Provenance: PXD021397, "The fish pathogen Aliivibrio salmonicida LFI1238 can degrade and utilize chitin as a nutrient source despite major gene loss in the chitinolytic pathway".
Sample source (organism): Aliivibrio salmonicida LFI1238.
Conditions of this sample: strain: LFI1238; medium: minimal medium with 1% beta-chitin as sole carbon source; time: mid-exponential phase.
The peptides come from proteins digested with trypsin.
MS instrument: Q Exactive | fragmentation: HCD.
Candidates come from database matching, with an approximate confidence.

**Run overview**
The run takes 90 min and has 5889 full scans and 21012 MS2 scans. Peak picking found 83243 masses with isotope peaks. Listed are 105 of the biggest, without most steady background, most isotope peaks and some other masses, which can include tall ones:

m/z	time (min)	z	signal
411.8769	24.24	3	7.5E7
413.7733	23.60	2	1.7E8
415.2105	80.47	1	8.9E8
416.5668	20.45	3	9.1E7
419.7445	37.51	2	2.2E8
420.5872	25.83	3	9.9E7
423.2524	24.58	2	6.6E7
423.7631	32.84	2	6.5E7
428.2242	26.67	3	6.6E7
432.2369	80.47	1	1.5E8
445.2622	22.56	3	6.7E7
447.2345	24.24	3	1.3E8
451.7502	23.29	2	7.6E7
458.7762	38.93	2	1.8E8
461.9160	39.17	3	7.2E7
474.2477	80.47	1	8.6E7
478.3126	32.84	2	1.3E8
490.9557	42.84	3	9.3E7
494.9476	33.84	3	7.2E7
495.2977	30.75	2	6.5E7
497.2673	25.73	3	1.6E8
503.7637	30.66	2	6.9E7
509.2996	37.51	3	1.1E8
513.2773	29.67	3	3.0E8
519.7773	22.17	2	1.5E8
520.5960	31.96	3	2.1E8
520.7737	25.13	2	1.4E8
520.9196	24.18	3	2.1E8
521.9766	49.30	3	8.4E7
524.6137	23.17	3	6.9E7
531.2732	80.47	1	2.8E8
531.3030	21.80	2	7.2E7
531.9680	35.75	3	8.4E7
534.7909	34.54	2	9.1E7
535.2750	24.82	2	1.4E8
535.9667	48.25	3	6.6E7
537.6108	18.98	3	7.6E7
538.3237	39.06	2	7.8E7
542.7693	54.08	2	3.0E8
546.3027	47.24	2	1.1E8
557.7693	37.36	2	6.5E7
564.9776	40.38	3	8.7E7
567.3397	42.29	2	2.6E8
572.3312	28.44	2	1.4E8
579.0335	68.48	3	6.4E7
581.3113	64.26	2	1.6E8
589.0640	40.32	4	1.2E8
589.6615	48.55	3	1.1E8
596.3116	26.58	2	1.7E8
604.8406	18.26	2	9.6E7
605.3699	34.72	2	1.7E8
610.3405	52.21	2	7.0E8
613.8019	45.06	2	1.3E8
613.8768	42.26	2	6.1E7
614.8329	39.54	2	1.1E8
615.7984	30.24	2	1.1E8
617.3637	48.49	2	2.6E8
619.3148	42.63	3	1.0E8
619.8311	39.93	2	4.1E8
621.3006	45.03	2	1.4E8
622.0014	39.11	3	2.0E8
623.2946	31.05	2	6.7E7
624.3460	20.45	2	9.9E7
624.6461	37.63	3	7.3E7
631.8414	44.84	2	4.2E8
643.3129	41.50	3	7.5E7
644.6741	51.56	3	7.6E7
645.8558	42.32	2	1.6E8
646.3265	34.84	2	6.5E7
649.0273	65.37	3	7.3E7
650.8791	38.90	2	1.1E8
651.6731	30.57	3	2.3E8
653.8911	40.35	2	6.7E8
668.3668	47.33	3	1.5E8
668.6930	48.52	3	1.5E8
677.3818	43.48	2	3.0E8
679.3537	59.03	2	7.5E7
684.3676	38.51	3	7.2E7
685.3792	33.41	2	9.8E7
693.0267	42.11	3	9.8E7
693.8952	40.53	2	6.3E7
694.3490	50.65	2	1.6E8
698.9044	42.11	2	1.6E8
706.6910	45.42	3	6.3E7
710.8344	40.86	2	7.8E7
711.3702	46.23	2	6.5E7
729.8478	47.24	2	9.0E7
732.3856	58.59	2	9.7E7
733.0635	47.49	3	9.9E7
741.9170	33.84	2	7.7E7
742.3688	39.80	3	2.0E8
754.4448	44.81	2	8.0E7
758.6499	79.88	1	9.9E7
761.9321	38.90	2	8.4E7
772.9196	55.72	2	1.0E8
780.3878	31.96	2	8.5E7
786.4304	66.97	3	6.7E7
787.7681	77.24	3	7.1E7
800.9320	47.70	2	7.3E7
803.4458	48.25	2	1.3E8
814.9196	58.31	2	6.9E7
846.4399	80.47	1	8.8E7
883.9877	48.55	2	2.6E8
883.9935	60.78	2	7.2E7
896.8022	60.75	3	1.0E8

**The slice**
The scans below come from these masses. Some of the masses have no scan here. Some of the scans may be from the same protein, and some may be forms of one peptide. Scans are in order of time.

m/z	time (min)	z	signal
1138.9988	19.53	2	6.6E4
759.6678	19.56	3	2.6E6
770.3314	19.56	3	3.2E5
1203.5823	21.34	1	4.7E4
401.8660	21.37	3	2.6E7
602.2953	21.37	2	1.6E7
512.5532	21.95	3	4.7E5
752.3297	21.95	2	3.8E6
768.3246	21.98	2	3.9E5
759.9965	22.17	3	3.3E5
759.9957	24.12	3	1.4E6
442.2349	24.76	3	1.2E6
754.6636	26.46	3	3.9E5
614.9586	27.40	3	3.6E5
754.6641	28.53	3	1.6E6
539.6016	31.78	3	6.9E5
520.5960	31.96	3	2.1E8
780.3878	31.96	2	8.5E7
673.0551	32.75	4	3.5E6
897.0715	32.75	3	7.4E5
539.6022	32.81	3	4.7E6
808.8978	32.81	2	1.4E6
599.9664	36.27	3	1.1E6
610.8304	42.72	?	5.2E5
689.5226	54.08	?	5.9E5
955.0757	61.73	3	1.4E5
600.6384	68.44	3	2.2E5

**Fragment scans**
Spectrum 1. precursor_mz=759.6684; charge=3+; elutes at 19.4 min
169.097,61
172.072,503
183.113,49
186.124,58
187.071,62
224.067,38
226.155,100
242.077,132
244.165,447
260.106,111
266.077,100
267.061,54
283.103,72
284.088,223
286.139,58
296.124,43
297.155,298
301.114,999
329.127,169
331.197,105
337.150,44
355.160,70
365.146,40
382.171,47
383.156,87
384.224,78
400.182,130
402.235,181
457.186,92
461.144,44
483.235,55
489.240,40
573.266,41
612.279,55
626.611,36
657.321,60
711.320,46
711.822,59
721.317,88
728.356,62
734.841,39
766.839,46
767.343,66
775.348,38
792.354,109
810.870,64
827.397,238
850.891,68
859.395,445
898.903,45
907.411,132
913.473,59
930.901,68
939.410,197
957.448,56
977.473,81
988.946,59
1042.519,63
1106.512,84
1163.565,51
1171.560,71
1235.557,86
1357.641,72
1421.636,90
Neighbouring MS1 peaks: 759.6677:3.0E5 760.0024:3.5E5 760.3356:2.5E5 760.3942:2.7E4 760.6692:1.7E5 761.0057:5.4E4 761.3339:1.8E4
Peak assignments: [(169.10, "int PA"), (172.07, "b2"), (186.12, "int GK"), (187.07, "int GE"), (226.16, "y2-H2O"), (244.17, "y2"), (260.11, "int VC(+57.02)"), (283.10, "b3-H2O"), (284.09, "b3-NH3"), (286.14, "int GEV"), (297.16, "int PAQ"), (301.11, "b3"), (329.13, "int C(+57.02)PA"), (331.20, "y3"), (382.17, "b4-H2O"), (383.16, "b4-NH3"), (384.22, "y4-H2O"), (400.18, "b4"), (402.24, "y4"), (457.19, "int C(+57.02)PAQ"), (483.24, "int PAQW"), (489.24, "y10++"), (612.28, "int PAQWE"), (657.32, "y7-CH4SO"), (711.32, "y13++"), (711.82, "y13++ M+1"), (721.32, "y7"), (728.36, "y8-CH4SO"), (766.84, "y14-NH3++"), (767.34, "y14-NH3++ M+1"), (775.35, "y14++"), (792.35, "y8"), (810.87, "y15++"), (827.40, "y16-CH4SO++"), (859.40, "y16++"), (907.41, "y17-CH4SO++"), (913.47, "y10-CH4SO"), (930.90, "y17-NH3++"), (939.41, "y17++"), (977.47, "y10"), (988.95, "y18++"), (1042.52, "y11-CH4SO"), (1106.51, "y11"), (1171.56, "y12-CH4SO"), (1235.56, "y12"), (1357.64, "y13-CH4SO"), (1421.64, "y13")]
Putative IDs:
  NGEVC(+57.02)PAQWEEGKAGM(+15.99)DASPK - 99%
Source protein: Thioredoxin peroxidase (VSAL_I2441, B6EK71)

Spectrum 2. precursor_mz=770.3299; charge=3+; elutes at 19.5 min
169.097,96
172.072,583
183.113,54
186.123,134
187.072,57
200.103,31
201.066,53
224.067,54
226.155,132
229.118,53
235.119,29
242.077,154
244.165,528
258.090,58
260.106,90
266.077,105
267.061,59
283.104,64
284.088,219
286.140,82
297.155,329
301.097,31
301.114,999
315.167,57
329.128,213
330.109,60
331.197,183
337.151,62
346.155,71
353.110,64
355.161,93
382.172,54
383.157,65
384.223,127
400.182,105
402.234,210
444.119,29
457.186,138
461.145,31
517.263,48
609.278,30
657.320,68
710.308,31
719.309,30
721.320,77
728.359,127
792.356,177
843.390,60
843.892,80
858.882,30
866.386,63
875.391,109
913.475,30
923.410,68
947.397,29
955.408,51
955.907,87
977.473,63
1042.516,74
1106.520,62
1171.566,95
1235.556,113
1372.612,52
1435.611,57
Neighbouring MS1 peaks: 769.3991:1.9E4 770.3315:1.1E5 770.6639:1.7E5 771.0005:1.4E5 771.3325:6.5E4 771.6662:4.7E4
Relative to scan 1, this peptide measures about 31.98 Da heavier. The peaks in common include scan 1's y2, y3, y4, y7, y8, y10, y11 and y12. Shifted by that mass, divided by the ion's charge: scan 1's y16++ to 875.39, y17++ to 955.41.
Peak assignments: [(169.10, "int PA"), (172.07, "b2"), (186.12, "int GK"), (187.07, "int GE"), (200.10, "int AQ"), (226.16, "y2-H2O"), (229.12, "int EV"), (244.17, "y2"), (258.09, "int C(+57.02)P"), (260.11, "int VC(+57.02)"), (283.10, "b3-H2O"), (284.09, "b3-NH3"), (286.14, "int GEV"), (297.16, "int PAQ"), (301.11, "b3"), (315.17, "int EGK"), (329.13, "int C(+57.02)PA"), (331.20, "y3"), (382.17, "b4-H2O"), (383.16, "b4-NH3"), (384.22, "y4-H2O"), (400.18, "b4"), (402.23, "y4"), (457.19, "int C(+57.02)PAQ"), (517.26, "y5"), (609.28, "y12-H2O++"), (657.32, "y7-CH4SO"), (721.32, "y7"), (728.36, "y8-CH4SO"), (792.36, "y8"), (843.39, "y16-CH4SO++"), (843.89, "y16-CH4SO++ M+1"), (866.39, "y16-H2O++"), (875.39, "y16++"), (913.48, "y10-CH4SO"), (923.41, "y17-CH4SO++"), (955.41, "y17++"), (955.91, "y17++ M+1"), (977.47, "y10"), (1042.52, "y11-CH4SO"), (1106.52, "y11"), (1235.56, "y12"), (1435.61, "y13-H2O")]
Putative IDs:
  NGEVC(+57.02)PAQW(+31.99)EEGKAGM(+15.99)DASPK - 85%
  other - 15%
Source protein: Thioredoxin peroxidase (VSAL_I2441, B6EK71)

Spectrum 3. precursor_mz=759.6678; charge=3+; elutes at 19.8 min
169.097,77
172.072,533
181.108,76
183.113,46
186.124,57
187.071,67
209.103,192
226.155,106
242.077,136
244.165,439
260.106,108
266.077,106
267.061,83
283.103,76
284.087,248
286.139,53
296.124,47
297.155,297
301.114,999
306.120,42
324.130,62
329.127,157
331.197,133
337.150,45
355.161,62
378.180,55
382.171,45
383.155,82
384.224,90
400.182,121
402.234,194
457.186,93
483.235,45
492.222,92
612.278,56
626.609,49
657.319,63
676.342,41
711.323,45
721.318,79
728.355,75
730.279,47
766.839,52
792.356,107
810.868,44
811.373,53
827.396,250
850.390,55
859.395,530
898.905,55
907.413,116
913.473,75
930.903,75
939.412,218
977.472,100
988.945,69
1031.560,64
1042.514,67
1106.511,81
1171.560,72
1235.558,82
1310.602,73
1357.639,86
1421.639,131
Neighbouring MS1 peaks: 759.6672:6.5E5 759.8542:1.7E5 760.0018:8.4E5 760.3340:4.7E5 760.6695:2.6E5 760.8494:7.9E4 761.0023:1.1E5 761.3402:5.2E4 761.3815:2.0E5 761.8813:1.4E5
The same precursor as scan 1 and at about the same time. Shared peaks include that scan's y11, y12, y13, y13++, y15++, y16++, y17++ and y18++.
Peak assignments: [(169.10, "int PA"), (172.07, "b2"), (186.12, "int GK"), (187.07, "int GE"), (226.16, "y2-H2O"), (244.17, "y2"), (260.11, "int VC(+57.02)"), (283.10, "b3-H2O"), (284.09, "b3-NH3"), (286.14, "int GEV"), (297.16, "int PAQ"), (301.11, "b3"), (329.13, "int C(+57.02)PA"), (331.20, "y3"), (382.17, "b4-H2O"), (383.16, "b4-NH3"), (384.22, "y4-H2O"), (400.18, "b4"), (402.23, "y4"), (457.19, "int C(+57.02)PAQ"), (483.24, "int PAQW"), (612.28, "int PAQWE"), (657.32, "y7-CH4SO"), (711.32, "y13++"), (721.32, "y7"), (728.36, "y8-CH4SO"), (766.84, "y14-NH3++"), (792.36, "y8"), (810.87, "y15++"), (811.37, "y15++ M+1"), (827.40, "y16-CH4SO++"), (850.39, "y16-H2O++"), (859.40, "y16++"), (907.41, "y17-CH4SO++"), (913.47, "y10-CH4SO"), (930.90, "y17-NH3++"), (939.41, "y17++"), (977.47, "y10"), (988.95, "y18++"), (1042.51, "y11-CH4SO"), (1106.51, "y11"), (1171.56, "y12-CH4SO"), (1235.56, "y12"), (1357.64, "y13-CH4SO"), (1421.64, "y13")]
Putative IDs:
  NGEVC(+57.02)PAQWEEGKAGM(+15.99)DASPK - 99%
Source protein: Thioredoxin peroxidase (VSAL_I2441, B6EK71)

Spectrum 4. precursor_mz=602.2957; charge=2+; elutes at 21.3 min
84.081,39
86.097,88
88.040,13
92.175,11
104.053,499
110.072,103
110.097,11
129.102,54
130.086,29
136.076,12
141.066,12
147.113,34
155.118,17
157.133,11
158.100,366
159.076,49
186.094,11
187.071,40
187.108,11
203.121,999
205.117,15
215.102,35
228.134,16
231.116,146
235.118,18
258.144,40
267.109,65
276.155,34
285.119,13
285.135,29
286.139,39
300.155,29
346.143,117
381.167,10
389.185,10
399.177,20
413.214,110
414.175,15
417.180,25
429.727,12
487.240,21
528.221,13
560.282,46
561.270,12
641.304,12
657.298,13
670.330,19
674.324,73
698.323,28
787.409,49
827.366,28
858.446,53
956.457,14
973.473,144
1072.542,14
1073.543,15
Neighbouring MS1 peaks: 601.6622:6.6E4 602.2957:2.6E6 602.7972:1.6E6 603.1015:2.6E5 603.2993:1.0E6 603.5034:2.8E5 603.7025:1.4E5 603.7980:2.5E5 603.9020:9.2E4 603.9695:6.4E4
Peak assignments: [(84.08, "Imm-K-NH3"), (86.10, "Imm-L/I"), (88.04, "Imm-D"), (104.05, "Imm-M"), (110.07, "Imm-H"), (129.10, "y1-H2O"), (130.09, "y1-NH3"), (147.11, "y1"), (159.08, "int DA-CO"), (187.07, "int DA"), (187.11, "int VD-CO"), (203.12, "a2"), (215.10, "int VD"), (228.13, "int LN"), (231.12, "b2"), (258.14, "y2-H2O"), (267.11, "int HE"), (276.16, "y2"), (285.14, "int FH"), (286.14, "int VDA"), (300.16, "int DAL"), (346.14, "b3"), (389.19, "a4"), (399.18, "int NFH"), (413.21, "y3"), (414.18, "int FHE"), (417.18, "b4"), (429.73, "y7++"), (487.24, "y8++"), (528.22, "int NFHE"), (560.28, "y4"), (657.30, "y5-NH3"), (674.32, "y5"), (787.41, "y6"), (858.45, "y7"), (973.47, "y8"), (1072.54, "y9"), (1073.54, "y9 M+1")]
Putative IDs:
  MVDALNFHEK - 99%
Source protein: Thioredoxin peroxidase (VSAL_I2441, B6EK71)

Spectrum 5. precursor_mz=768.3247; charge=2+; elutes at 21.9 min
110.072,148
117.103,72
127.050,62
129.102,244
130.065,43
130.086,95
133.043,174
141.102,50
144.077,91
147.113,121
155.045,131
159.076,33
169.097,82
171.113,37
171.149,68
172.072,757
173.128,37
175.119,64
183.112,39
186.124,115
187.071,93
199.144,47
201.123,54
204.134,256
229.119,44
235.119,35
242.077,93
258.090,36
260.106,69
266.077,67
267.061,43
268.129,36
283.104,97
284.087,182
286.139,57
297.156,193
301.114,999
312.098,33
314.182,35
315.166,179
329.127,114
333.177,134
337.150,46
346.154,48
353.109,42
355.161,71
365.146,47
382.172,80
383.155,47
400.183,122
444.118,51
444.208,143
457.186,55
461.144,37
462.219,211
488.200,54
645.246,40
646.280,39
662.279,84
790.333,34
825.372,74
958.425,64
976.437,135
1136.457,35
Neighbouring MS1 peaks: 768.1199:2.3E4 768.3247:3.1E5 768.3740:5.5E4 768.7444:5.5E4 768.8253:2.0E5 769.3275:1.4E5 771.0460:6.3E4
Against scan 2, the neutral mass is about 773.33 Da lighter. Shared peaks include that scan's b2, b3 and b4. Shifted by that mass: that scan's y10 to 204.13 (y2 here), y12 to 462.22 (y4 here).
Peak assignments: [(129.10, "y1-H2O"), (130.09, "y1-NH3"), (133.04, "Imm-C(cam)"), (141.10, "int PA-CO"), (144.08, "a2"), (147.11, "y1"), (155.05, "b2-NH3"), (159.08, "int GE-CO"), (169.10, "int PA"), (172.07, "b2"), (186.12, "y2-H2O"), (187.07, "int GE"), (201.12, "int EV-CO"), (204.13, "y2"), (229.12, "int EV"), (258.09, "int C(+57.02)P"), (260.11, "int VC(+57.02)"), (268.13, "int GEV-H2O"), (283.10, "b3-H2O"), (284.09, "b3-NH3"), (286.14, "int GEV"), (297.16, "int PAQ"), (301.11, "b3"), (315.17, "y3-H2O"), (329.13, "int C(+57.02)PA"), (333.18, "y3"), (382.17, "b4-H2O"), (383.16, "b4-NH3"), (400.18, "b4"), (444.21, "y4-H2O"), (457.19, "int C(+57.02)PAQ"), (462.22, "y4"), (662.28, "y5-H2O"), (790.33, "y6-H2O"), (958.43, "y8-H2O"), (976.44, "y8"), (1136.46, "y9")]
Putative IDs:
  NGEVC(+57.02)PAQW(+31.99)EEGK - 90%
Source protein: Thioredoxin peroxidase (VSAL_I2441, B6EK71)

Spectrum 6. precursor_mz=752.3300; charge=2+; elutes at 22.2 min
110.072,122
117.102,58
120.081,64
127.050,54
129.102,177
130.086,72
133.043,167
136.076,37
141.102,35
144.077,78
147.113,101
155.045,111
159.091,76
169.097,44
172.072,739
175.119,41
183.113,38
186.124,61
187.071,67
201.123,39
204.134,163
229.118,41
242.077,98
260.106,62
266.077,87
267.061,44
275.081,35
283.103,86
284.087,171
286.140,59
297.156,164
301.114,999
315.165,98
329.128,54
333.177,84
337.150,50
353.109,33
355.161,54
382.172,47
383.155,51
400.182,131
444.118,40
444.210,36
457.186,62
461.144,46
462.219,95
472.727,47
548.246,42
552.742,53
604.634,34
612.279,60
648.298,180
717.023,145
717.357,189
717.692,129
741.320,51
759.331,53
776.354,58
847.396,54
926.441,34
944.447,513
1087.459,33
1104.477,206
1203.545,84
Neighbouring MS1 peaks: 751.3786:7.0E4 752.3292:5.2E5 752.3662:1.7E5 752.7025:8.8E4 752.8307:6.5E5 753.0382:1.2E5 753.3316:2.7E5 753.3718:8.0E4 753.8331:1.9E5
Relative to scan 5, this peptide measures about 31.99 Da lighter. Recurring here: scan 5's b2, b3, b4, y1, y2, y3 and y4. Shifted by that mass: scan 5's y8 to 944.45, y9 to 1104.48.
Peak assignments: [(129.10, "y1-H2O"), (130.09, "y1-NH3"), (133.04, "Imm-C(cam)"), (141.10, "int PA-CO"), (144.08, "a2"), (147.11, "y1"), (155.05, "b2-NH3"), (159.09, "Imm-W"), (169.10, "int PA"), (172.07, "b2"), (186.12, "y2-H2O"), (187.07, "int GE"), (201.12, "int EV-CO"), (204.13, "y2"), (229.12, "int EV"), (260.11, "int VC(+57.02)"), (283.10, "b3-H2O"), (284.09, "b3-NH3"), (286.14, "int GEV"), (297.16, "int PAQ"), (301.11, "b3"), (315.17, "y3-H2O"), (329.13, "int C(+57.02)PA"), (333.18, "y3"), (382.17, "b4-H2O"), (383.16, "b4-NH3"), (400.18, "b4"), (444.21, "y4-H2O"), (457.19, "int C(+57.02)PAQ"), (462.22, "y4"), (472.73, "y8++"), (552.74, "y9++"), (612.28, "int PAQWE"), (648.30, "y5"), (741.32, "int PAQWEE"), (759.33, "y6-NH3"), (776.35, "y6"), (847.40, "y7"), (926.44, "y8-H2O"), (944.45, "y8"), (1087.46, "y9-NH3"), (1104.48, "y9"), (1203.55, "y10")]
Putative IDs:
  NGEVC(+57.02)PAQWEEGK - 99%
Source protein: Thioredoxin peroxidase (VSAL_I2441, B6EK71)

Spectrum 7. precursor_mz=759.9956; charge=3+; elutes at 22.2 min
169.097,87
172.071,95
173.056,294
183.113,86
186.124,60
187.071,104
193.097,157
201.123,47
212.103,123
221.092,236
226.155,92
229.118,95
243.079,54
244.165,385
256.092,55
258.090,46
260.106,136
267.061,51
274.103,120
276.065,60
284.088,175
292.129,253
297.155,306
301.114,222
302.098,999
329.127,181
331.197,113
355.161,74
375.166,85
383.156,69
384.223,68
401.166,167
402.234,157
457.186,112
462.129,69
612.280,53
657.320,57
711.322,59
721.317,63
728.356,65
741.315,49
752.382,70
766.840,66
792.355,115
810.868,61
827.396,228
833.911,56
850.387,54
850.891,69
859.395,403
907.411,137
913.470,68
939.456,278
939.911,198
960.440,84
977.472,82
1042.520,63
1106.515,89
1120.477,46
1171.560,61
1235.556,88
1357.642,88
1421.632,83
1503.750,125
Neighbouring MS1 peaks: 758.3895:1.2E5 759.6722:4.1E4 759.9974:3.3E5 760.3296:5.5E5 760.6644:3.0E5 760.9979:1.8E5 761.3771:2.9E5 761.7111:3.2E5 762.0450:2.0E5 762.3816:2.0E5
Compared with scan 1, this peptide measures about 0.98 Da heavier. Recurring here: that scan's y8, y10, y11, y12, y13, y13++, y15++ and y16++. Shifted by that mass: that scan's b2 to 173.06, b3 to 302.10, b4 to 401.17.
Peak assignments: [(169.10, "int PA"), (173.06, "b2"), (186.12, "int GK"), (187.07, "int GE"), (201.12, "int EV-CO"), (226.16, "y2-H2O"), (229.12, "int EV"), (244.17, "y2"), (258.09, "int C(+57.02)P"), (260.11, "int VC(+57.02)"), (274.10, "a3"), (284.09, "b3-H2O"), (297.16, "int PAQ"), (302.10, "b3"), (329.13, "int C(+57.02)PA"), (331.20, "y3"), (383.16, "b4-H2O"), (384.22, "y4-H2O"), (401.17, "b4"), (402.23, "y4"), (457.19, "int C(+57.02)PAQ"), (612.28, "int PAQWE"), (657.32, "y7-CH4SO"), (711.32, "y13++"), (721.32, "y7"), (728.36, "y8-CH4SO"), (741.32, "int PAQWEE"), (766.84, "y14-NH3++"), (792.36, "y8"), (810.87, "y15++"), (827.40, "y16-CH4SO++"), (850.39, "y16-H2O++"), (850.89, "y16-H2O++ M+1"), (859.40, "y16++"), (913.47, "y10-CH4SO"), (960.44, "y10-NH3"), (977.47, "y10"), (1042.52, "y11-CH4SO"), (1106.52, "y11"), (1171.56, "y12-CH4SO"), (1235.56, "y12"), (1357.64, "y13-CH4SO"), (1421.63, "y13")]
Putative IDs:
  N(+0.98)GEVC(+57.02)PAQWEEGKAGM(+15.99)DASPK - 95%
Source protein: Thioredoxin peroxidase (VSAL_I2441, B6EK71)

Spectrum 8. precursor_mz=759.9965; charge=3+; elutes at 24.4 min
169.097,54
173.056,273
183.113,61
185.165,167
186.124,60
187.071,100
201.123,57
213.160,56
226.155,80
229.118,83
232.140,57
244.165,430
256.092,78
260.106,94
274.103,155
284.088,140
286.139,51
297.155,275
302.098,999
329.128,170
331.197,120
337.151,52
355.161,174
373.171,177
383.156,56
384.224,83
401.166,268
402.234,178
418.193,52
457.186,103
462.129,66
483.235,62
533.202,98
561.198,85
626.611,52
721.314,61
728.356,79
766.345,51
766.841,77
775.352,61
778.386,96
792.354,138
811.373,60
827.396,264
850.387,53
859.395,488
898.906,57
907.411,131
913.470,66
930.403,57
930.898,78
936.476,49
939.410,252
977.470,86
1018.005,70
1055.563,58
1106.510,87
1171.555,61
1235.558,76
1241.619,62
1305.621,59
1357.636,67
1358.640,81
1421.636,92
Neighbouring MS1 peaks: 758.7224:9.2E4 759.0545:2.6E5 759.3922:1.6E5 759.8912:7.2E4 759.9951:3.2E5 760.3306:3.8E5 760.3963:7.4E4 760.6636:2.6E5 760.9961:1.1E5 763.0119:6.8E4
The same precursor as scan 7, but 2 min later. Shared peaks include scan 7's y4, y7, y8, y10, y11, y12, y13 and y16++.
Peak assignments: [(169.10, "int PA"), (173.06, "b2"), (186.12, "int GK"), (187.07, "int GE"), (201.12, "int EV-CO"), (226.16, "y2-H2O"), (229.12, "int EV"), (244.17, "y2"), (260.11, "int VC(+57.02)"), (274.10, "a3"), (284.09, "b3-H2O"), (286.14, "int GEV"), (297.16, "int PAQ"), (302.10, "b3"), (329.13, "int C(+57.02)PA"), (331.20, "y3"), (373.17, "a4"), (383.16, "b4-H2O"), (384.22, "y4-H2O"), (401.17, "b4"), (402.23, "y4"), (457.19, "int C(+57.02)PAQ"), (483.24, "int PAQW"), (533.20, "a5"), (561.20, "b5"), (721.31, "y7"), (728.36, "y8-CH4SO"), (766.35, "y14-H2O++"), (766.84, "y14-NH3++"), (775.35, "y14++"), (792.35, "y8"), (827.40, "y16-CH4SO++"), (850.39, "y16-H2O++"), (859.40, "y16++"), (907.41, "y17-CH4SO++"), (913.47, "y10-CH4SO"), (930.40, "y17-H2O++"), (930.90, "y17-NH3++"), (939.41, "y17++"), (977.47, "y10"), (1106.51, "y11"), (1171.56, "y12-CH4SO"), (1235.56, "y12"), (1357.64, "y13-CH4SO"), (1358.64, "y13-CH4SO M+1"), (1421.64, "y13")]
Putative IDs:
  N(+0.98)GEVC(+57.02)PAQWEEGKAGM(+15.99)DASPK - 98%
Source protein: Thioredoxin peroxidase (VSAL_I2441, B6EK71)

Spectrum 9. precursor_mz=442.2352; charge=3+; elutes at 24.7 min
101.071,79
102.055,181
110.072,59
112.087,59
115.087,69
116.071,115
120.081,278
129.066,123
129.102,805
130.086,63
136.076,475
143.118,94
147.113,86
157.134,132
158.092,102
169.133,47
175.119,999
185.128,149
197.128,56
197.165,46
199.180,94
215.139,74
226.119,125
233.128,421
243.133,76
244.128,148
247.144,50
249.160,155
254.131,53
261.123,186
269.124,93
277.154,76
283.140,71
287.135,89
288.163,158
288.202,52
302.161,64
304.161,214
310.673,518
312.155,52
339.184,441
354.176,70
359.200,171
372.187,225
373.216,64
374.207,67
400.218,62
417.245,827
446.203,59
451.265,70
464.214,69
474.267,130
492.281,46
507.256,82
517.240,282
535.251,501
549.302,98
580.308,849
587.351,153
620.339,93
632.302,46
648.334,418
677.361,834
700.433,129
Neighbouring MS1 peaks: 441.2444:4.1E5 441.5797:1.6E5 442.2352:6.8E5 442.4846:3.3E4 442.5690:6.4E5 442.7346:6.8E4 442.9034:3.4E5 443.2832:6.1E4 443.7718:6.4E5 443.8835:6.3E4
Peak assignments: no assignments
Putative IDs: unknown

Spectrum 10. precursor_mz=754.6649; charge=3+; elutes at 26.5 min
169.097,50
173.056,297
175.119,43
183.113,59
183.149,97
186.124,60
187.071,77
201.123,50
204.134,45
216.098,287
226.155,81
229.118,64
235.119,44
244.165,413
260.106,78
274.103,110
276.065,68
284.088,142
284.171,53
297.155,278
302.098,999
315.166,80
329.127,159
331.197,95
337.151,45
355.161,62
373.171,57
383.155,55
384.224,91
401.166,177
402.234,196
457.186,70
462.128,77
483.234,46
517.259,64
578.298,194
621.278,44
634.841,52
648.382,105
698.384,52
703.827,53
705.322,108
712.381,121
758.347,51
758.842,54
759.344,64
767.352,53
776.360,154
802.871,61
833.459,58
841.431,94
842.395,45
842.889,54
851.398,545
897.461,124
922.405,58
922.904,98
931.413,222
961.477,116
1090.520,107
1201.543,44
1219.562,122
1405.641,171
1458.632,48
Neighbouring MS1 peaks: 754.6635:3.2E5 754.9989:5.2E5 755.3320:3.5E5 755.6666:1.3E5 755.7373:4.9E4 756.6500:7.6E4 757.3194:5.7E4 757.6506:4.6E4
Relative to scan 7, the neutral mass is about 15.99 Da lighter. The peaks in common include that scan's b2, b3, b4, y2, y3 and y4. Moved by the same mass: scan 7's y7 to 705.32, y8 to 776.36, y10 to 961.48, y11 to 1090.52, y12 to 1219.56.
Peak assignments: [(169.10, "int PA"), (173.06, "b2"), (186.12, "int GK"), (187.07, "int GE"), (201.12, "int EV-CO"), (226.16, "y2-H2O"), (229.12, "int EV"), (244.17, "y2"), (260.11, "int VC(+57.02)"), (274.10, "a3"), (284.09, "b3-H2O"), (297.16, "int PAQ"), (302.10, "b3"), (315.17, "int EGK"), (329.13, "int C(+57.02)PA"), (331.20, "y3"), (373.17, "a4"), (383.16, "b4-H2O"), (384.22, "y4-H2O"), (401.17, "b4"), (402.23, "y4"), (457.19, "int C(+57.02)PAQ"), (483.23, "int PAQW"), (517.26, "y5"), (705.32, "y7"), (758.35, "y8-H2O"), (758.84, "y14-NH3++"), (759.34, "y14-NH3++ M+1"), (767.35, "y14++"), (776.36, "y8"), (802.87, "y15++"), (842.40, "y16-H2O++"), (842.89, "y16-NH3++"), (851.40, "y16++"), (922.41, "y17-H2O++"), (922.90, "y17-NH3++"), (931.41, "y17++"), (961.48, "y10"), (1090.52, "y11"), (1201.54, "y12-H2O"), (1219.56, "y12"), (1405.64, "y13")]
Putative IDs:
  N(+0.98)GEVC(+57.02)PAQWEEGKAGMDASPK - 98%
Source protein: Thioredoxin peroxidase (VSAL_I2441, B6EK71)

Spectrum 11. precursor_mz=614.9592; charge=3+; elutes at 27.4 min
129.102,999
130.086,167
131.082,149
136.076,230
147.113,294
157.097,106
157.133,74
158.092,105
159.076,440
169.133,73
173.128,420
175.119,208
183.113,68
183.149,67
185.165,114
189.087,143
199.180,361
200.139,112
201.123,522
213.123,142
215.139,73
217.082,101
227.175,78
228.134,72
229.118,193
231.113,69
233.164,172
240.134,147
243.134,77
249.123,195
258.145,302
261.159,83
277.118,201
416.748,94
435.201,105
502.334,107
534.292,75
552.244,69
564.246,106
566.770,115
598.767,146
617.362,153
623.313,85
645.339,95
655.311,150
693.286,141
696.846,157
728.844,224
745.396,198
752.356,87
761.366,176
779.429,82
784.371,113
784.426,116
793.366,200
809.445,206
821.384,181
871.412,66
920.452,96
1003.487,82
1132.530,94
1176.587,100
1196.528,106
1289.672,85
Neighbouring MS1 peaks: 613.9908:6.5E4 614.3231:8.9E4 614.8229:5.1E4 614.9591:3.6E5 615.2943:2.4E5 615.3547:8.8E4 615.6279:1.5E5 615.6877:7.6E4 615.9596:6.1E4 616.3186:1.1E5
Peak assignments: [(129.10, "y1-H2O"), (130.09, "y1-NH3"), (131.08, "a2"), (147.11, "y1"), (159.08, "b2"), (240.13, "b3-H2O"), (258.15, "b3"), (435.20, "y3"), (564.25, "y4"), (566.77, "y9-CH4SO++"), (598.77, "y9++"), (623.31, "y10-CH4SO++"), (655.31, "y10++"), (693.29, "y5"), (696.85, "y11-CH4SO++"), (728.84, "y11++"), (761.37, "y12-CH4SO++"), (793.37, "y12++"), (821.38, "y6"), (871.41, "y14++"), (920.45, "y7"), (1003.49, "y8-CH4SO"), (1132.53, "y9-CH4SO"), (1196.53, "y9")]
Putative IDs:
  TGVEFIEM(+15.99)VKEEC(+57.02)QK - 99%
Source protein: Iron-sulfur cluster assembly protein CyaY (cyaY, B6EP83)

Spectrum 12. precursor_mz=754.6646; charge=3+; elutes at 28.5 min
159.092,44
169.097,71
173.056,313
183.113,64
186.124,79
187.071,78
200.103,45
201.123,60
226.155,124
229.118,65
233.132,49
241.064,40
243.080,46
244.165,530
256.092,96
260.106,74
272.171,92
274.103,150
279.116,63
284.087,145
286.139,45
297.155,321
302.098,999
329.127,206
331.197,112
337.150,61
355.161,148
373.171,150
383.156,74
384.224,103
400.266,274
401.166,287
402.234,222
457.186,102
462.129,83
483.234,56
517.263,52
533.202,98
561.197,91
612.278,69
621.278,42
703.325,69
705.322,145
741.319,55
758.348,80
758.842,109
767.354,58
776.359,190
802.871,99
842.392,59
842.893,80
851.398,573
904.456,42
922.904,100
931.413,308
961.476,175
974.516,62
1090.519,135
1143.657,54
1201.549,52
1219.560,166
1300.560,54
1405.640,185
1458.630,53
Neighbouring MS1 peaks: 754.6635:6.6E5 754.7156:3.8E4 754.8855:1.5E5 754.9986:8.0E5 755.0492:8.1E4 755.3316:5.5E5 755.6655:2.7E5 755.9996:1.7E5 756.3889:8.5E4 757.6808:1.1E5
Same precursor as scan 10, but 2 min later. The peaks in common include scan 10's y10, y11, y12, y13, y14++, y15++, y16++ and y17++.
Peak assignments: [(159.09, "Imm-W"), (169.10, "int PA"), (173.06, "b2"), (186.12, "int GK"), (187.07, "int GE"), (200.10, "int AQ"), (201.12, "int EV-CO"), (226.16, "y2-H2O"), (229.12, "int EV"), (244.17, "y2"), (260.11, "int VC(+57.02)"), (274.10, "a3"), (284.09, "b3-H2O"), (286.14, "int GEV"), (297.16, "int PAQ"), (302.10, "b3"), (329.13, "int C(+57.02)PA"), (331.20, "y3"), (373.17, "a4"), (383.16, "b4-H2O"), (384.22, "y4-H2O"), (401.17, "b4"), (402.23, "y4"), (457.19, "int C(+57.02)PAQ"), (483.23, "int PAQW"), (517.26, "y5"), (533.20, "a5"), (561.20, "b5"), (612.28, "int PAQWE"), (703.33, "y13++"), (705.32, "y7"), (741.32, "int PAQWEE"), (758.35, "y8-H2O"), (758.84, "y14-NH3++"), (767.35, "y14++"), (776.36, "y8"), (802.87, "y15++"), (842.39, "y16-H2O++"), (842.89, "y16-H2O++ M+1"), (851.40, "y16++"), (904.46, "y9"), (922.90, "y17-NH3++"), (931.41, "y17++"), (961.48, "y10"), (1090.52, "y11"), (1201.55, "y12-H2O"), (1219.56, "y12"), (1405.64, "y13")]
Putative IDs:
  N(+0.98)GEVC(+57.02)PAQWEEGKAGMDASPK - 98%
Source protein: Thioredoxin peroxidase (VSAL_I2441, B6EK71)

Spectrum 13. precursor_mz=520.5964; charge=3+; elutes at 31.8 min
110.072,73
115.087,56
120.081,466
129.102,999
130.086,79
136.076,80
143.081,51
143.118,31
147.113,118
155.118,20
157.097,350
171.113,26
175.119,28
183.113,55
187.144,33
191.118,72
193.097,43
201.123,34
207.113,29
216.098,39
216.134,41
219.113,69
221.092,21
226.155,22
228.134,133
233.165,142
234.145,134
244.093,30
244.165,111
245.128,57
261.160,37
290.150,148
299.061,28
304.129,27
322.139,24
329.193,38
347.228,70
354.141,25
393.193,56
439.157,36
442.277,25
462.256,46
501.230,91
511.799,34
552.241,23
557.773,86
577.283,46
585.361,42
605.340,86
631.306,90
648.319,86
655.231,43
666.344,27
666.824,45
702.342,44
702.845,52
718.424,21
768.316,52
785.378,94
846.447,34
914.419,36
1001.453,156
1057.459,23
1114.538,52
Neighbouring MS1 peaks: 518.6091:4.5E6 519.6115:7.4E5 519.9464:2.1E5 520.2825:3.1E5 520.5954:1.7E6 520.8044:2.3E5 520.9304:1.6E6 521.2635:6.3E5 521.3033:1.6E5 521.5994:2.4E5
Peak assignments: [(110.07, "Imm-H"), (115.09, "int AA-CO"), (120.08, "Imm-F"), (129.10, "a2"), (130.09, "y1-NH3"), (143.08, "int AA"), (143.12, "int VA-CO"), (147.11, "y1"), (157.10, "b2"), (171.11, "int VA"), (183.11, "int LS-H2O"), (191.12, "int AF-CO"), (201.12, "int LS"), (216.13, "y2-H2O"), (219.11, "int AF"), (228.13, "b3"), (233.17, "int FL-CO"), (234.15, "y2"), (261.16, "int FL"), (290.15, "int AAF"), (347.23, "y3"), (354.14, "int SEH"), (393.19, "y7++"), (439.16, "int HADD"), (462.26, "y4"), (501.23, "y9++"), (557.77, "y10++"), (577.28, "y5"), (631.31, "y11++"), (648.32, "y6"), (666.82, "y12++"), (702.34, "y13++"), (702.85, "y13++ M+1"), (785.38, "y7"), (914.42, "y8"), (1001.45, "y9"), (1114.54, "y10")]
Putative IDs:
  GVAAFLSEHADDLSK - 99%
Source protein: Thioredoxin peroxidase (VSAL_I2441, B6EK71)

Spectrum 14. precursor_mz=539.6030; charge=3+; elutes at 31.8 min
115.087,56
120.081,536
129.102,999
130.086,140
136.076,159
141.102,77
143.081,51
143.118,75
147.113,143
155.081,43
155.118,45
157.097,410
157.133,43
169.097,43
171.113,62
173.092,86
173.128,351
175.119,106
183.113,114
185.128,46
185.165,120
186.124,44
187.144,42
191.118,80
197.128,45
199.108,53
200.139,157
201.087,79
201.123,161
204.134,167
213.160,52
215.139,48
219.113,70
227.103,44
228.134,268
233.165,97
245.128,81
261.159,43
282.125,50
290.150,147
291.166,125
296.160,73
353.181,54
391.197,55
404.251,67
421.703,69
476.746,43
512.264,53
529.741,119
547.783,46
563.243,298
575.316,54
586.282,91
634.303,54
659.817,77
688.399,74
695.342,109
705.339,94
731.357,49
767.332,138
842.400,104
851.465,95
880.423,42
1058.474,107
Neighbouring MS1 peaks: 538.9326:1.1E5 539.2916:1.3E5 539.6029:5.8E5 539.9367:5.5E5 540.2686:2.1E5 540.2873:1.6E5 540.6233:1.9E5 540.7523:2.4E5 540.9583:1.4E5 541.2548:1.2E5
Peak assignments: no assignments
Putative IDs: unidentified

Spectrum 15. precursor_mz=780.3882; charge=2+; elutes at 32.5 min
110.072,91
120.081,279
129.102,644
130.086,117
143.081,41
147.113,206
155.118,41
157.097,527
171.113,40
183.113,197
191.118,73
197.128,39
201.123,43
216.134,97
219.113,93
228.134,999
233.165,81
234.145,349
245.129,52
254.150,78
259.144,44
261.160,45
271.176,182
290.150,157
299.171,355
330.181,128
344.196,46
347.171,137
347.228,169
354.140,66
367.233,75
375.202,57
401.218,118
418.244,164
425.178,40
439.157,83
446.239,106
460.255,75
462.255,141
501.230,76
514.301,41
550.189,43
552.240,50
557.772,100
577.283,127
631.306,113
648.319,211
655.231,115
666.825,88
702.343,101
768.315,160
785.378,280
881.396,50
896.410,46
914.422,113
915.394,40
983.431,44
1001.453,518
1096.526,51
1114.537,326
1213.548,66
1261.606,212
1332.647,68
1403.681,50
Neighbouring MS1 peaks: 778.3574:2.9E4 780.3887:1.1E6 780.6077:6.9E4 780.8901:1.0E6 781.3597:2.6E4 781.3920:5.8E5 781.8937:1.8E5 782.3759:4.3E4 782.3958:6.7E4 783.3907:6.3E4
Same neutral mass as scan 13, at another charge. Shared peaks include scan 13's y8, y9, y9++, y10, y10++, y11++, y12++ and y13++.
Peak assignments: [(110.07, "Imm-H"), (120.08, "Imm-F"), (129.10, "a2"), (130.09, "y1-NH3"), (143.08, "int AA"), (147.11, "y1"), (157.10, "b2"), (171.11, "int VA"), (183.11, "int LS-H2O"), (191.12, "int AF-CO"), (201.12, "int LS"), (216.13, "y2-H2O"), (219.11, "int AF"), (228.13, "b3"), (233.17, "int FL-CO"), (234.15, "y2"), (261.16, "int FL"), (271.18, "a4"), (290.15, "int AAF"), (299.17, "b4"), (347.23, "y3"), (354.14, "int SEH"), (418.24, "a5"), (425.18, "int SEHA"), (439.16, "int HADD"), (446.24, "b5"), (462.26, "y4"), (501.23, "y9++"), (557.77, "y10++"), (577.28, "y5"), (631.31, "y11++"), (648.32, "y6"), (666.83, "y12++"), (702.34, "y13++"), (785.38, "y7"), (896.41, "y8-H2O"), (914.42, "y8"), (1001.45, "y9"), (1096.53, "y10-H2O"), (1114.54, "y10"), (1213.55, "b12"), (1261.61, "y11"), (1332.65, "y12"), (1403.68, "y13")]
Putative IDs:
  GVAAFLSEHADDLSK - 99%
Source protein: Thioredoxin peroxidase (VSAL_I2441, B6EK71)

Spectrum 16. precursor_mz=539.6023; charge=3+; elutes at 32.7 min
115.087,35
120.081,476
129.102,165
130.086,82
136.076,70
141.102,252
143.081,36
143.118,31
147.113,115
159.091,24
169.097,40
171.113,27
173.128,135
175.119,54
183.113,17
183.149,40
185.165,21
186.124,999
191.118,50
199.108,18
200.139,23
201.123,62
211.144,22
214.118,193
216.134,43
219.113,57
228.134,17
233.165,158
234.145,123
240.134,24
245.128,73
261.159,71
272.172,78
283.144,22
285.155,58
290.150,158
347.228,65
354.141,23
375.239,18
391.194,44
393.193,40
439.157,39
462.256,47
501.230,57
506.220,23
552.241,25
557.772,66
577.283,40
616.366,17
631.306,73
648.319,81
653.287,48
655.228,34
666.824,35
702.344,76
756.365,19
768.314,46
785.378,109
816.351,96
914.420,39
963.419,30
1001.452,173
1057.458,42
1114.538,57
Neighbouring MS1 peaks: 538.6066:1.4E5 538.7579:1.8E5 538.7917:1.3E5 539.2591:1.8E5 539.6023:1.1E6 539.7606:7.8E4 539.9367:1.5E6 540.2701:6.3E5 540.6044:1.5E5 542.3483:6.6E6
Compared with scan 13, the neutral mass is about 57.02 Da heavier. Recurring here: that scan's y8, y9, y9++, y10, y10++, y11++, y12++ and y13++. Moved by the same mass: that scan's b2 to 214.12, b3 to 285.16.
Peak assignments: [(115.09, "int AA-CO"), (120.08, "Imm-F"), (129.10, "y1-H2O"), (130.09, "y1-NH3"), (143.08, "int AA"), (143.12, "int VA-CO"), (147.11, "y1"), (171.11, "int VA"), (173.13, "int LS-CO"), (183.11, "int LS-H2O"), (186.12, "a2"), (191.12, "int AF-CO"), (201.12, "int LS"), (214.12, "b2"), (216.13, "y2-H2O"), (219.11, "int AF"), (233.17, "int FL-CO"), (234.15, "y2"), (261.16, "int FL"), (285.16, "b3"), (290.15, "int AAF"), (347.23, "y3"), (354.14, "int SEH"), (393.19, "y7++"), (439.16, "int HADD"), (462.26, "y4"), (501.23, "y9++"), (557.77, "y10++"), (577.28, "y5"), (631.31, "y11++"), (648.32, "y6"), (666.82, "y12++"), (702.34, "y13++"), (785.38, "y7"), (914.42, "y8"), (1001.45, "y9"), (1114.54, "y10")]
Putative IDs:
  (+57.02)-GVAAFLSEHADDLSK - 65%
  other - 35%
Source protein: Thioredoxin peroxidase (VSAL_I2441, B6EK71), if the peptide is right

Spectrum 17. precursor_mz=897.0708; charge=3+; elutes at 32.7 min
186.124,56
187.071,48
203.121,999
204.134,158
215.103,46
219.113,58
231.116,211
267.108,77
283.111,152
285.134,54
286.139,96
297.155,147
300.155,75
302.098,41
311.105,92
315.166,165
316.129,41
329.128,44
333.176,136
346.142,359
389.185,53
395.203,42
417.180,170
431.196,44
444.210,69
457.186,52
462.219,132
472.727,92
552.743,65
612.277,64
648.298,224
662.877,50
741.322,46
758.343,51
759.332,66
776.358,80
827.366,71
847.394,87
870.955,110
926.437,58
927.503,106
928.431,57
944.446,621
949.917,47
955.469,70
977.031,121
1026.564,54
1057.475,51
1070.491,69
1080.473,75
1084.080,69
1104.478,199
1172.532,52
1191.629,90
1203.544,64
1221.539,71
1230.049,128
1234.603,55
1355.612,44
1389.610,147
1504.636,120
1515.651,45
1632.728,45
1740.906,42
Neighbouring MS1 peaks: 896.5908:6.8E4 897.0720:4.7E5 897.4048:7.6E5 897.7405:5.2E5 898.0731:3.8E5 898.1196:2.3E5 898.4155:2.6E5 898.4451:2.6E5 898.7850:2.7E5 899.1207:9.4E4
Against scan 6, this peptide measures about 1185.55 Da heavier. Recurring here: that scan's y5, y6, y7, y8, y8++, y9, y9++ and y10.
Peak assignments: [(186.12, "y2-H2O"), (187.07, "int DA"), (203.12, "a2"), (204.13, "y2"), (215.10, "int VD"), (231.12, "b2"), (267.11, "int HE"), (285.13, "int FH"), (286.14, "int VDA"), (297.16, "int PAQ"), (300.16, "int DAL"), (302.10, "int N(+0.98)GE"), (315.17, "y3-H2O"), (316.13, "int WE"), (329.13, "int C(+57.02)PA"), (333.18, "y3"), (346.14, "b3"), (389.19, "a4"), (395.20, "int HEK"), (417.18, "b4"), (444.21, "y4-H2O"), (457.19, "int C(+57.02)PAQ"), (462.22, "y4"), (472.73, "y8++"), (552.74, "y9++"), (612.28, "int PAQWE"), (648.30, "y5"), (741.32, "int PAQWEE"), (758.34, "y6-H2O"), (759.33, "y6-NH3"), (776.36, "y6"), (847.39, "y7"), (926.44, "y8-H2O"), (928.43, "b8"), (944.45, "y8"), (949.92, "y16++"), (1057.48, "b9"), (1080.47, "y18++"), (1104.48, "y9"), (1172.53, "y20++"), (1203.54, "y10"), (1221.54, "y21-NH3++"), (1230.05, "y21++"), (1389.61, "y12"), (1504.64, "y13"), (1632.73, "y14")]
Putative IDs:
  MVDALNFHEKN(+0.98)GEVC(+57.02)PAQWEEGK - 98%
Source protein: Thioredoxin peroxidase (VSAL_I2441, B6EK71)

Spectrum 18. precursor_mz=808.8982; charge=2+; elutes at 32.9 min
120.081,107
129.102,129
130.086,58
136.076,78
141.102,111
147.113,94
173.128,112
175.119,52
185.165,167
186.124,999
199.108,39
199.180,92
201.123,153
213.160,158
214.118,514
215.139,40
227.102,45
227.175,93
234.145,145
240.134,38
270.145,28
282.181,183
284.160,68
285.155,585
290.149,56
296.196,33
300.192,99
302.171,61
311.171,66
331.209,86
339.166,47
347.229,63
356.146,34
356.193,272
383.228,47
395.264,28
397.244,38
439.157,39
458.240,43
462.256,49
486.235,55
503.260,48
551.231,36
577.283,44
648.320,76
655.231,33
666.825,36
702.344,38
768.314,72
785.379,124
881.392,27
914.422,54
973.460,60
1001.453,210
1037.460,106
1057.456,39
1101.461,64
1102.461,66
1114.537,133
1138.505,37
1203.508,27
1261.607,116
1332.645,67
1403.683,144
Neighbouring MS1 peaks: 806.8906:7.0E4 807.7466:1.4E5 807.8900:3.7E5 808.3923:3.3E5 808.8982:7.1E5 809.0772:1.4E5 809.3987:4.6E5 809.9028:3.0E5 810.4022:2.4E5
Against scan 13, this peptide measures about 57.01 Da heavier. Recurring here: that scan's y5, y6, y7, y8, y9, y10, y12++ and y13++. Shifted by that mass: scan 13's b2 to 214.12, b3 to 285.16.
Peak assignments: [(120.08, "Imm-F"), (129.10, "y1-H2O"), (130.09, "y1-NH3"), (147.11, "y1"), (173.13, "int LS-CO"), (186.12, "a2"), (201.12, "int LS"), (214.12, "b2"), (234.15, "y2"), (285.16, "b3"), (290.15, "int AAF"), (347.23, "y3"), (356.19, "b4"), (439.16, "int HADD"), (462.26, "y4"), (503.26, "b5"), (577.28, "y5"), (648.32, "y6"), (666.83, "y12++"), (702.34, "y13++"), (785.38, "y7"), (914.42, "y8"), (1001.45, "y9"), (1114.54, "y10"), (1261.61, "y11"), (1332.65, "y12"), (1403.68, "y13")]
Putative IDs:
  (+57.02)-GVAAFLSEHADDLSK - 65%
  other - 35%
Source protein: Thioredoxin peroxidase (VSAL_I2441, B6EK71), if the peptide is right

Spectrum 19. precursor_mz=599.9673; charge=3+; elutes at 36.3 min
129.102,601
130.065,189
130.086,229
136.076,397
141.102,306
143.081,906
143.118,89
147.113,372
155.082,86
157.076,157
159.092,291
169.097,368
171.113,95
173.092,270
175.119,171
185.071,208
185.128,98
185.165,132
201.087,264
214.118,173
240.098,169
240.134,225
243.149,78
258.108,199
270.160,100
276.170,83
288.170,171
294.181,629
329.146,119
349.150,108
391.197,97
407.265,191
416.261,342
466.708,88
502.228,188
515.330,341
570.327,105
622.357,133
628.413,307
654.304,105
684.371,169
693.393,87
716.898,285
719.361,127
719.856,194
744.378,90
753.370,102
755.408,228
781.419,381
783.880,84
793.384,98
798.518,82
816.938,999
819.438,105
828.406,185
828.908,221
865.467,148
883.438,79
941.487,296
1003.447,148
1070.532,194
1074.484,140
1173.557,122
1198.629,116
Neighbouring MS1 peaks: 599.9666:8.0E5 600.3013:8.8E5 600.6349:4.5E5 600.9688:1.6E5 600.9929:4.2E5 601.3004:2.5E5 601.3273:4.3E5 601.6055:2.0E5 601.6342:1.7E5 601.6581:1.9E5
Peak assignments: [(129.10, "y1-H2O"), (130.09, "y1-NH3"), (136.08, "Imm-Y"), (143.08, "b2"), (147.11, "y1"), (159.09, "Imm-W"), (214.12, "b3"), (276.17, "y2-H2O"), (294.18, "y2"), (329.15, "int AEQ"), (349.15, "int ANY"), (391.20, "int NYL"), (407.27, "y3"), (570.33, "y4"), (684.37, "y5"), (719.36, "y11-H2O++"), (719.86, "y11-NH3++"), (755.41, "y6"), (783.88, "y12-H2O++"), (828.41, "y13++"), (828.91, "y13++ M+1"), (941.49, "y7"), (1070.53, "y8"), (1198.63, "y9")]
Putative IDs:
  AAAEQEKEWANYLFK - 99%
Source protein: ribonucleoside-diphosphate reductase (nrdB, B6EN44)

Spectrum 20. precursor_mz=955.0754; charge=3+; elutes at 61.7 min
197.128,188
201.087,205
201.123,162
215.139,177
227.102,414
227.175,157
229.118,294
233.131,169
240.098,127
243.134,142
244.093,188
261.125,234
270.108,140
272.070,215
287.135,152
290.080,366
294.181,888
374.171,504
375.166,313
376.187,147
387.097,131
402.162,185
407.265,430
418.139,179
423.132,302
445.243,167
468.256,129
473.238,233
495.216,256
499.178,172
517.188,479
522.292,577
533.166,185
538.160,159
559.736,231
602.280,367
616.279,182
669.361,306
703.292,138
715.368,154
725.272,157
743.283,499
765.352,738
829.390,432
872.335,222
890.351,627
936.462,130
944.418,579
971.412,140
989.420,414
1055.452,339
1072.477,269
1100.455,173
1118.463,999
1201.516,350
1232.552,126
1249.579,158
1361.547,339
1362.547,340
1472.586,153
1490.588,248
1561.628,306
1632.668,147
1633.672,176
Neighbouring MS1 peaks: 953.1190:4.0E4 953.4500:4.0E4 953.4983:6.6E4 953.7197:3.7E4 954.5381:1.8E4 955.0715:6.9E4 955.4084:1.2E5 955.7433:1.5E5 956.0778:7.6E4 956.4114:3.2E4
Peak assignments: [(201.09, "int AE"), (201.12, "int VE-CO"), (215.14, "int EI-CO"), (227.10, "int PE"), (229.12, "int VE"), (243.13, "int EI"), (244.09, "int QD"), (270.11, "b3-NH3"), (272.07, "int EC(+57.02)-H2O"), (287.14, "b3"), (290.08, "int EC(+57.02)"), (294.18, "y2"), (374.17, "int PEF"), (376.19, "int EFV"), (402.16, "b4"), (407.27, "y3"), (418.14, "int C(+57.02)EQ"), (423.13, "int DC(+57.02)F"), (473.24, "int PEFV"), (499.18, "b5-H2O"), (517.19, "b5"), (522.29, "y4"), (533.17, "int C(+57.02)EQD"), (538.16, "int DC(+57.02)FD"), (602.28, "int PEFVE"), (669.36, "y5"), (715.37, "int PEFVEI"), (725.27, "b7-H2O"), (743.28, "b7"), (829.39, "y6"), (872.34, "b8-H2O"), (890.35, "b8"), (944.42, "y7"), (971.41, "b9-H2O"), (989.42, "b9"), (1055.45, "y8-NH3"), (1072.48, "y8"), (1100.46, "b10-H2O"), (1118.46, "b10"), (1201.52, "y9"), (1361.55, "y10"), (1362.55, "y10 M+1"), (1472.59, "y11-H2O"), (1490.59, "y11"), (1561.63, "y12"), (1632.67, "y13"), (1633.67, "y13 M+1")]
Putative IDs:
  TGQDDPEFVEIAAEC(+57.02)EQDC(+57.02)FDLFK - 99%
Source protein: ribonucleoside-diphosphate reductase (nrdB, B6EN44)

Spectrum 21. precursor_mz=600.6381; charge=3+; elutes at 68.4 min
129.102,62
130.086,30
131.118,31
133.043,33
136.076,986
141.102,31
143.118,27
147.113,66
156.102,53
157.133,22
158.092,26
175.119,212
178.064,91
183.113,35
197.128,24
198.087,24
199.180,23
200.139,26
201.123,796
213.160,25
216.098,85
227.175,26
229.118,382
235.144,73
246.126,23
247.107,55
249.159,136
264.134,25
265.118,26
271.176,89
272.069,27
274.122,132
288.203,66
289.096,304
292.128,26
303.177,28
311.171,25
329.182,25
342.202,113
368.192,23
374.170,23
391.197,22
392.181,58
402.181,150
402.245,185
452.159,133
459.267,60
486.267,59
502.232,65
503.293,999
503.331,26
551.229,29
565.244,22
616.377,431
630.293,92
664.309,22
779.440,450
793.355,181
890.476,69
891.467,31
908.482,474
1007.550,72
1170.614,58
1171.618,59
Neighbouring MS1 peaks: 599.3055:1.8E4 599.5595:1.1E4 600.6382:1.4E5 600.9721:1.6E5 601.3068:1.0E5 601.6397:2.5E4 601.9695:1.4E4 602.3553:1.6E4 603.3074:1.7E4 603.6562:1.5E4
Peak assignments: [(133.04, "Imm-C(cam)"), (136.08, "Imm-Y"), (158.09, "y1-NH3"), (175.12, "y1"), (198.09, "int TN-H2O"), (199.18, "int IL-CO"), (201.12, "a2"), (216.10, "int TN"), (227.18, "int IL"), (229.12, "b2"), (246.13, "int LC(+57.02)-CO"), (264.13, "int QY-CO"), (271.18, "y2-NH3"), (274.12, "int LC(+57.02)"), (288.20, "y2"), (289.10, "int C(+57.02)Q"), (292.13, "int QY"), (311.17, "int ITN-H2O"), (329.18, "int ITN"), (342.20, "b3"), (374.17, "int YVE-H2O"), (391.20, "int QYV"), (392.18, "int YVE"), (402.18, "int LC(+57.02)Q"), (402.25, "y3"), (452.16, "int C(+57.02)QY"), (486.27, "y4-NH3"), (502.23, "b4"), (503.29, "y4"), (551.23, "int C(+57.02)QYV"), (565.24, "int LC(+57.02)QY"), (616.38, "y5"), (630.29, "b5"), (779.44, "y6"), (793.36, "b6"), (890.48, "y7-H2O"), (908.48, "y7"), (1007.55, "y8"), (1170.61, "y9"), (1171.62, "y9 M+1")]
Putative IDs:
  DILC(+57.02)QYVEYITNLR - 99%
Source protein: ribonucleoside-diphosphate reductase (nrdB, B6EN44)

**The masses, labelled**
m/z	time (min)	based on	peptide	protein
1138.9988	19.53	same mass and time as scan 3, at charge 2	NGEVC(+57.02)PAQWEEGKAGM(+15.99)DASPK	Thioredoxin peroxidase (B6EK71)
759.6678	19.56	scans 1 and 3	NGEVC(+57.02)PAQWEEGKAGM(+15.99)DASPK	Thioredoxin peroxidase (B6EK71)
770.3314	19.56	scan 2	NGEVC(+57.02)PAQW(+31.99)EEGKAGM(+15.99)DASPK	Thioredoxin peroxidase (B6EK71)
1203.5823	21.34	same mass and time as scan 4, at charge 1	MVDALNFHEK	Thioredoxin peroxidase (B6EK71)
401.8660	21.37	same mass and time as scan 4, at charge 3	MVDALNFHEK	Thioredoxin peroxidase (B6EK71)
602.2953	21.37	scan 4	MVDALNFHEK	Thioredoxin peroxidase (B6EK71)
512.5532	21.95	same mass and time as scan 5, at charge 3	NGEVC(+57.02)PAQW(+31.99)EEGK	Thioredoxin peroxidase (B6EK71)
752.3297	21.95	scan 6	NGEVC(+57.02)PAQWEEGK	Thioredoxin peroxidase (B6EK71)
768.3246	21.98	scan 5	NGEVC(+57.02)PAQW(+31.99)EEGK	Thioredoxin peroxidase (B6EK71)
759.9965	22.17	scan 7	N(+0.98)GEVC(+57.02)PAQWEEGKAGM(+15.99)DASPK	Thioredoxin peroxidase (B6EK71)
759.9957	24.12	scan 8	N(+0.98)GEVC(+57.02)PAQWEEGKAGM(+15.99)DASPK	Thioredoxin peroxidase (B6EK71)
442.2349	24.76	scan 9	unknown	-
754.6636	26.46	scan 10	N(+0.98)GEVC(+57.02)PAQWEEGKAGMDASPK	Thioredoxin peroxidase (B6EK71)
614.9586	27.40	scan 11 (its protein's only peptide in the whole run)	TGVEFIEM(+15.99)VKEEC(+57.02)QK	cyaY (rests on one peptide)
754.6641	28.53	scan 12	N(+0.98)GEVC(+57.02)PAQWEEGKAGMDASPK	Thioredoxin peroxidase (B6EK71)
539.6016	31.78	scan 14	unknown	-
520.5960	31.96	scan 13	GVAAFLSEHADDLSK	Thioredoxin peroxidase (B6EK71)
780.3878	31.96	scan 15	GVAAFLSEHADDLSK	Thioredoxin peroxidase (B6EK71)
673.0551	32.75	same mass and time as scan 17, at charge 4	MVDALNFHEKN(+0.98)GEVC(+57.02)PAQWEEGK	Thioredoxin peroxidase (B6EK71)
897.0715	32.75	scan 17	MVDALNFHEKN(+0.98)GEVC(+57.02)PAQWEEGK	Thioredoxin peroxidase (B6EK71)
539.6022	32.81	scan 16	(+57.02)-GVAAFLSEHADDLSK (uncertain)	Thioredoxin peroxidase (B6EK71), if the peptide is right
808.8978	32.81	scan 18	(+57.02)-GVAAFLSEHADDLSK (uncertain)	Thioredoxin peroxidase (B6EK71), if the peptide is right
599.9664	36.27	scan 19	AAAEQEKEWANYLFK	nrdB
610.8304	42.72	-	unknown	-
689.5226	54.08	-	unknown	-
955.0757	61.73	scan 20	TGQDDPEFVEIAAEC(+57.02)EQDC(+57.02)FDLFK	nrdB
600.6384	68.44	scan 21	DILC(+57.02)QYVEYITNLR	nrdB

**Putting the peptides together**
- Scans 1, 2, 3, 4, 5, 6, 7, 8, 10, 12, 13, 15 and 17: 5 peptides of Thioredoxin peroxidase (VSAL_I2441, B6EK71). These scans cover residues 157-202 of its 202 residues. Scans 16 and 18 may belong here too.
- Scans 19, 20 and 21: 3 peptides of ribonucleoside-diphosphate reductase (nrdB, B6EN44). These scans cover residues 255-293 and 303-316 of its 377 residues.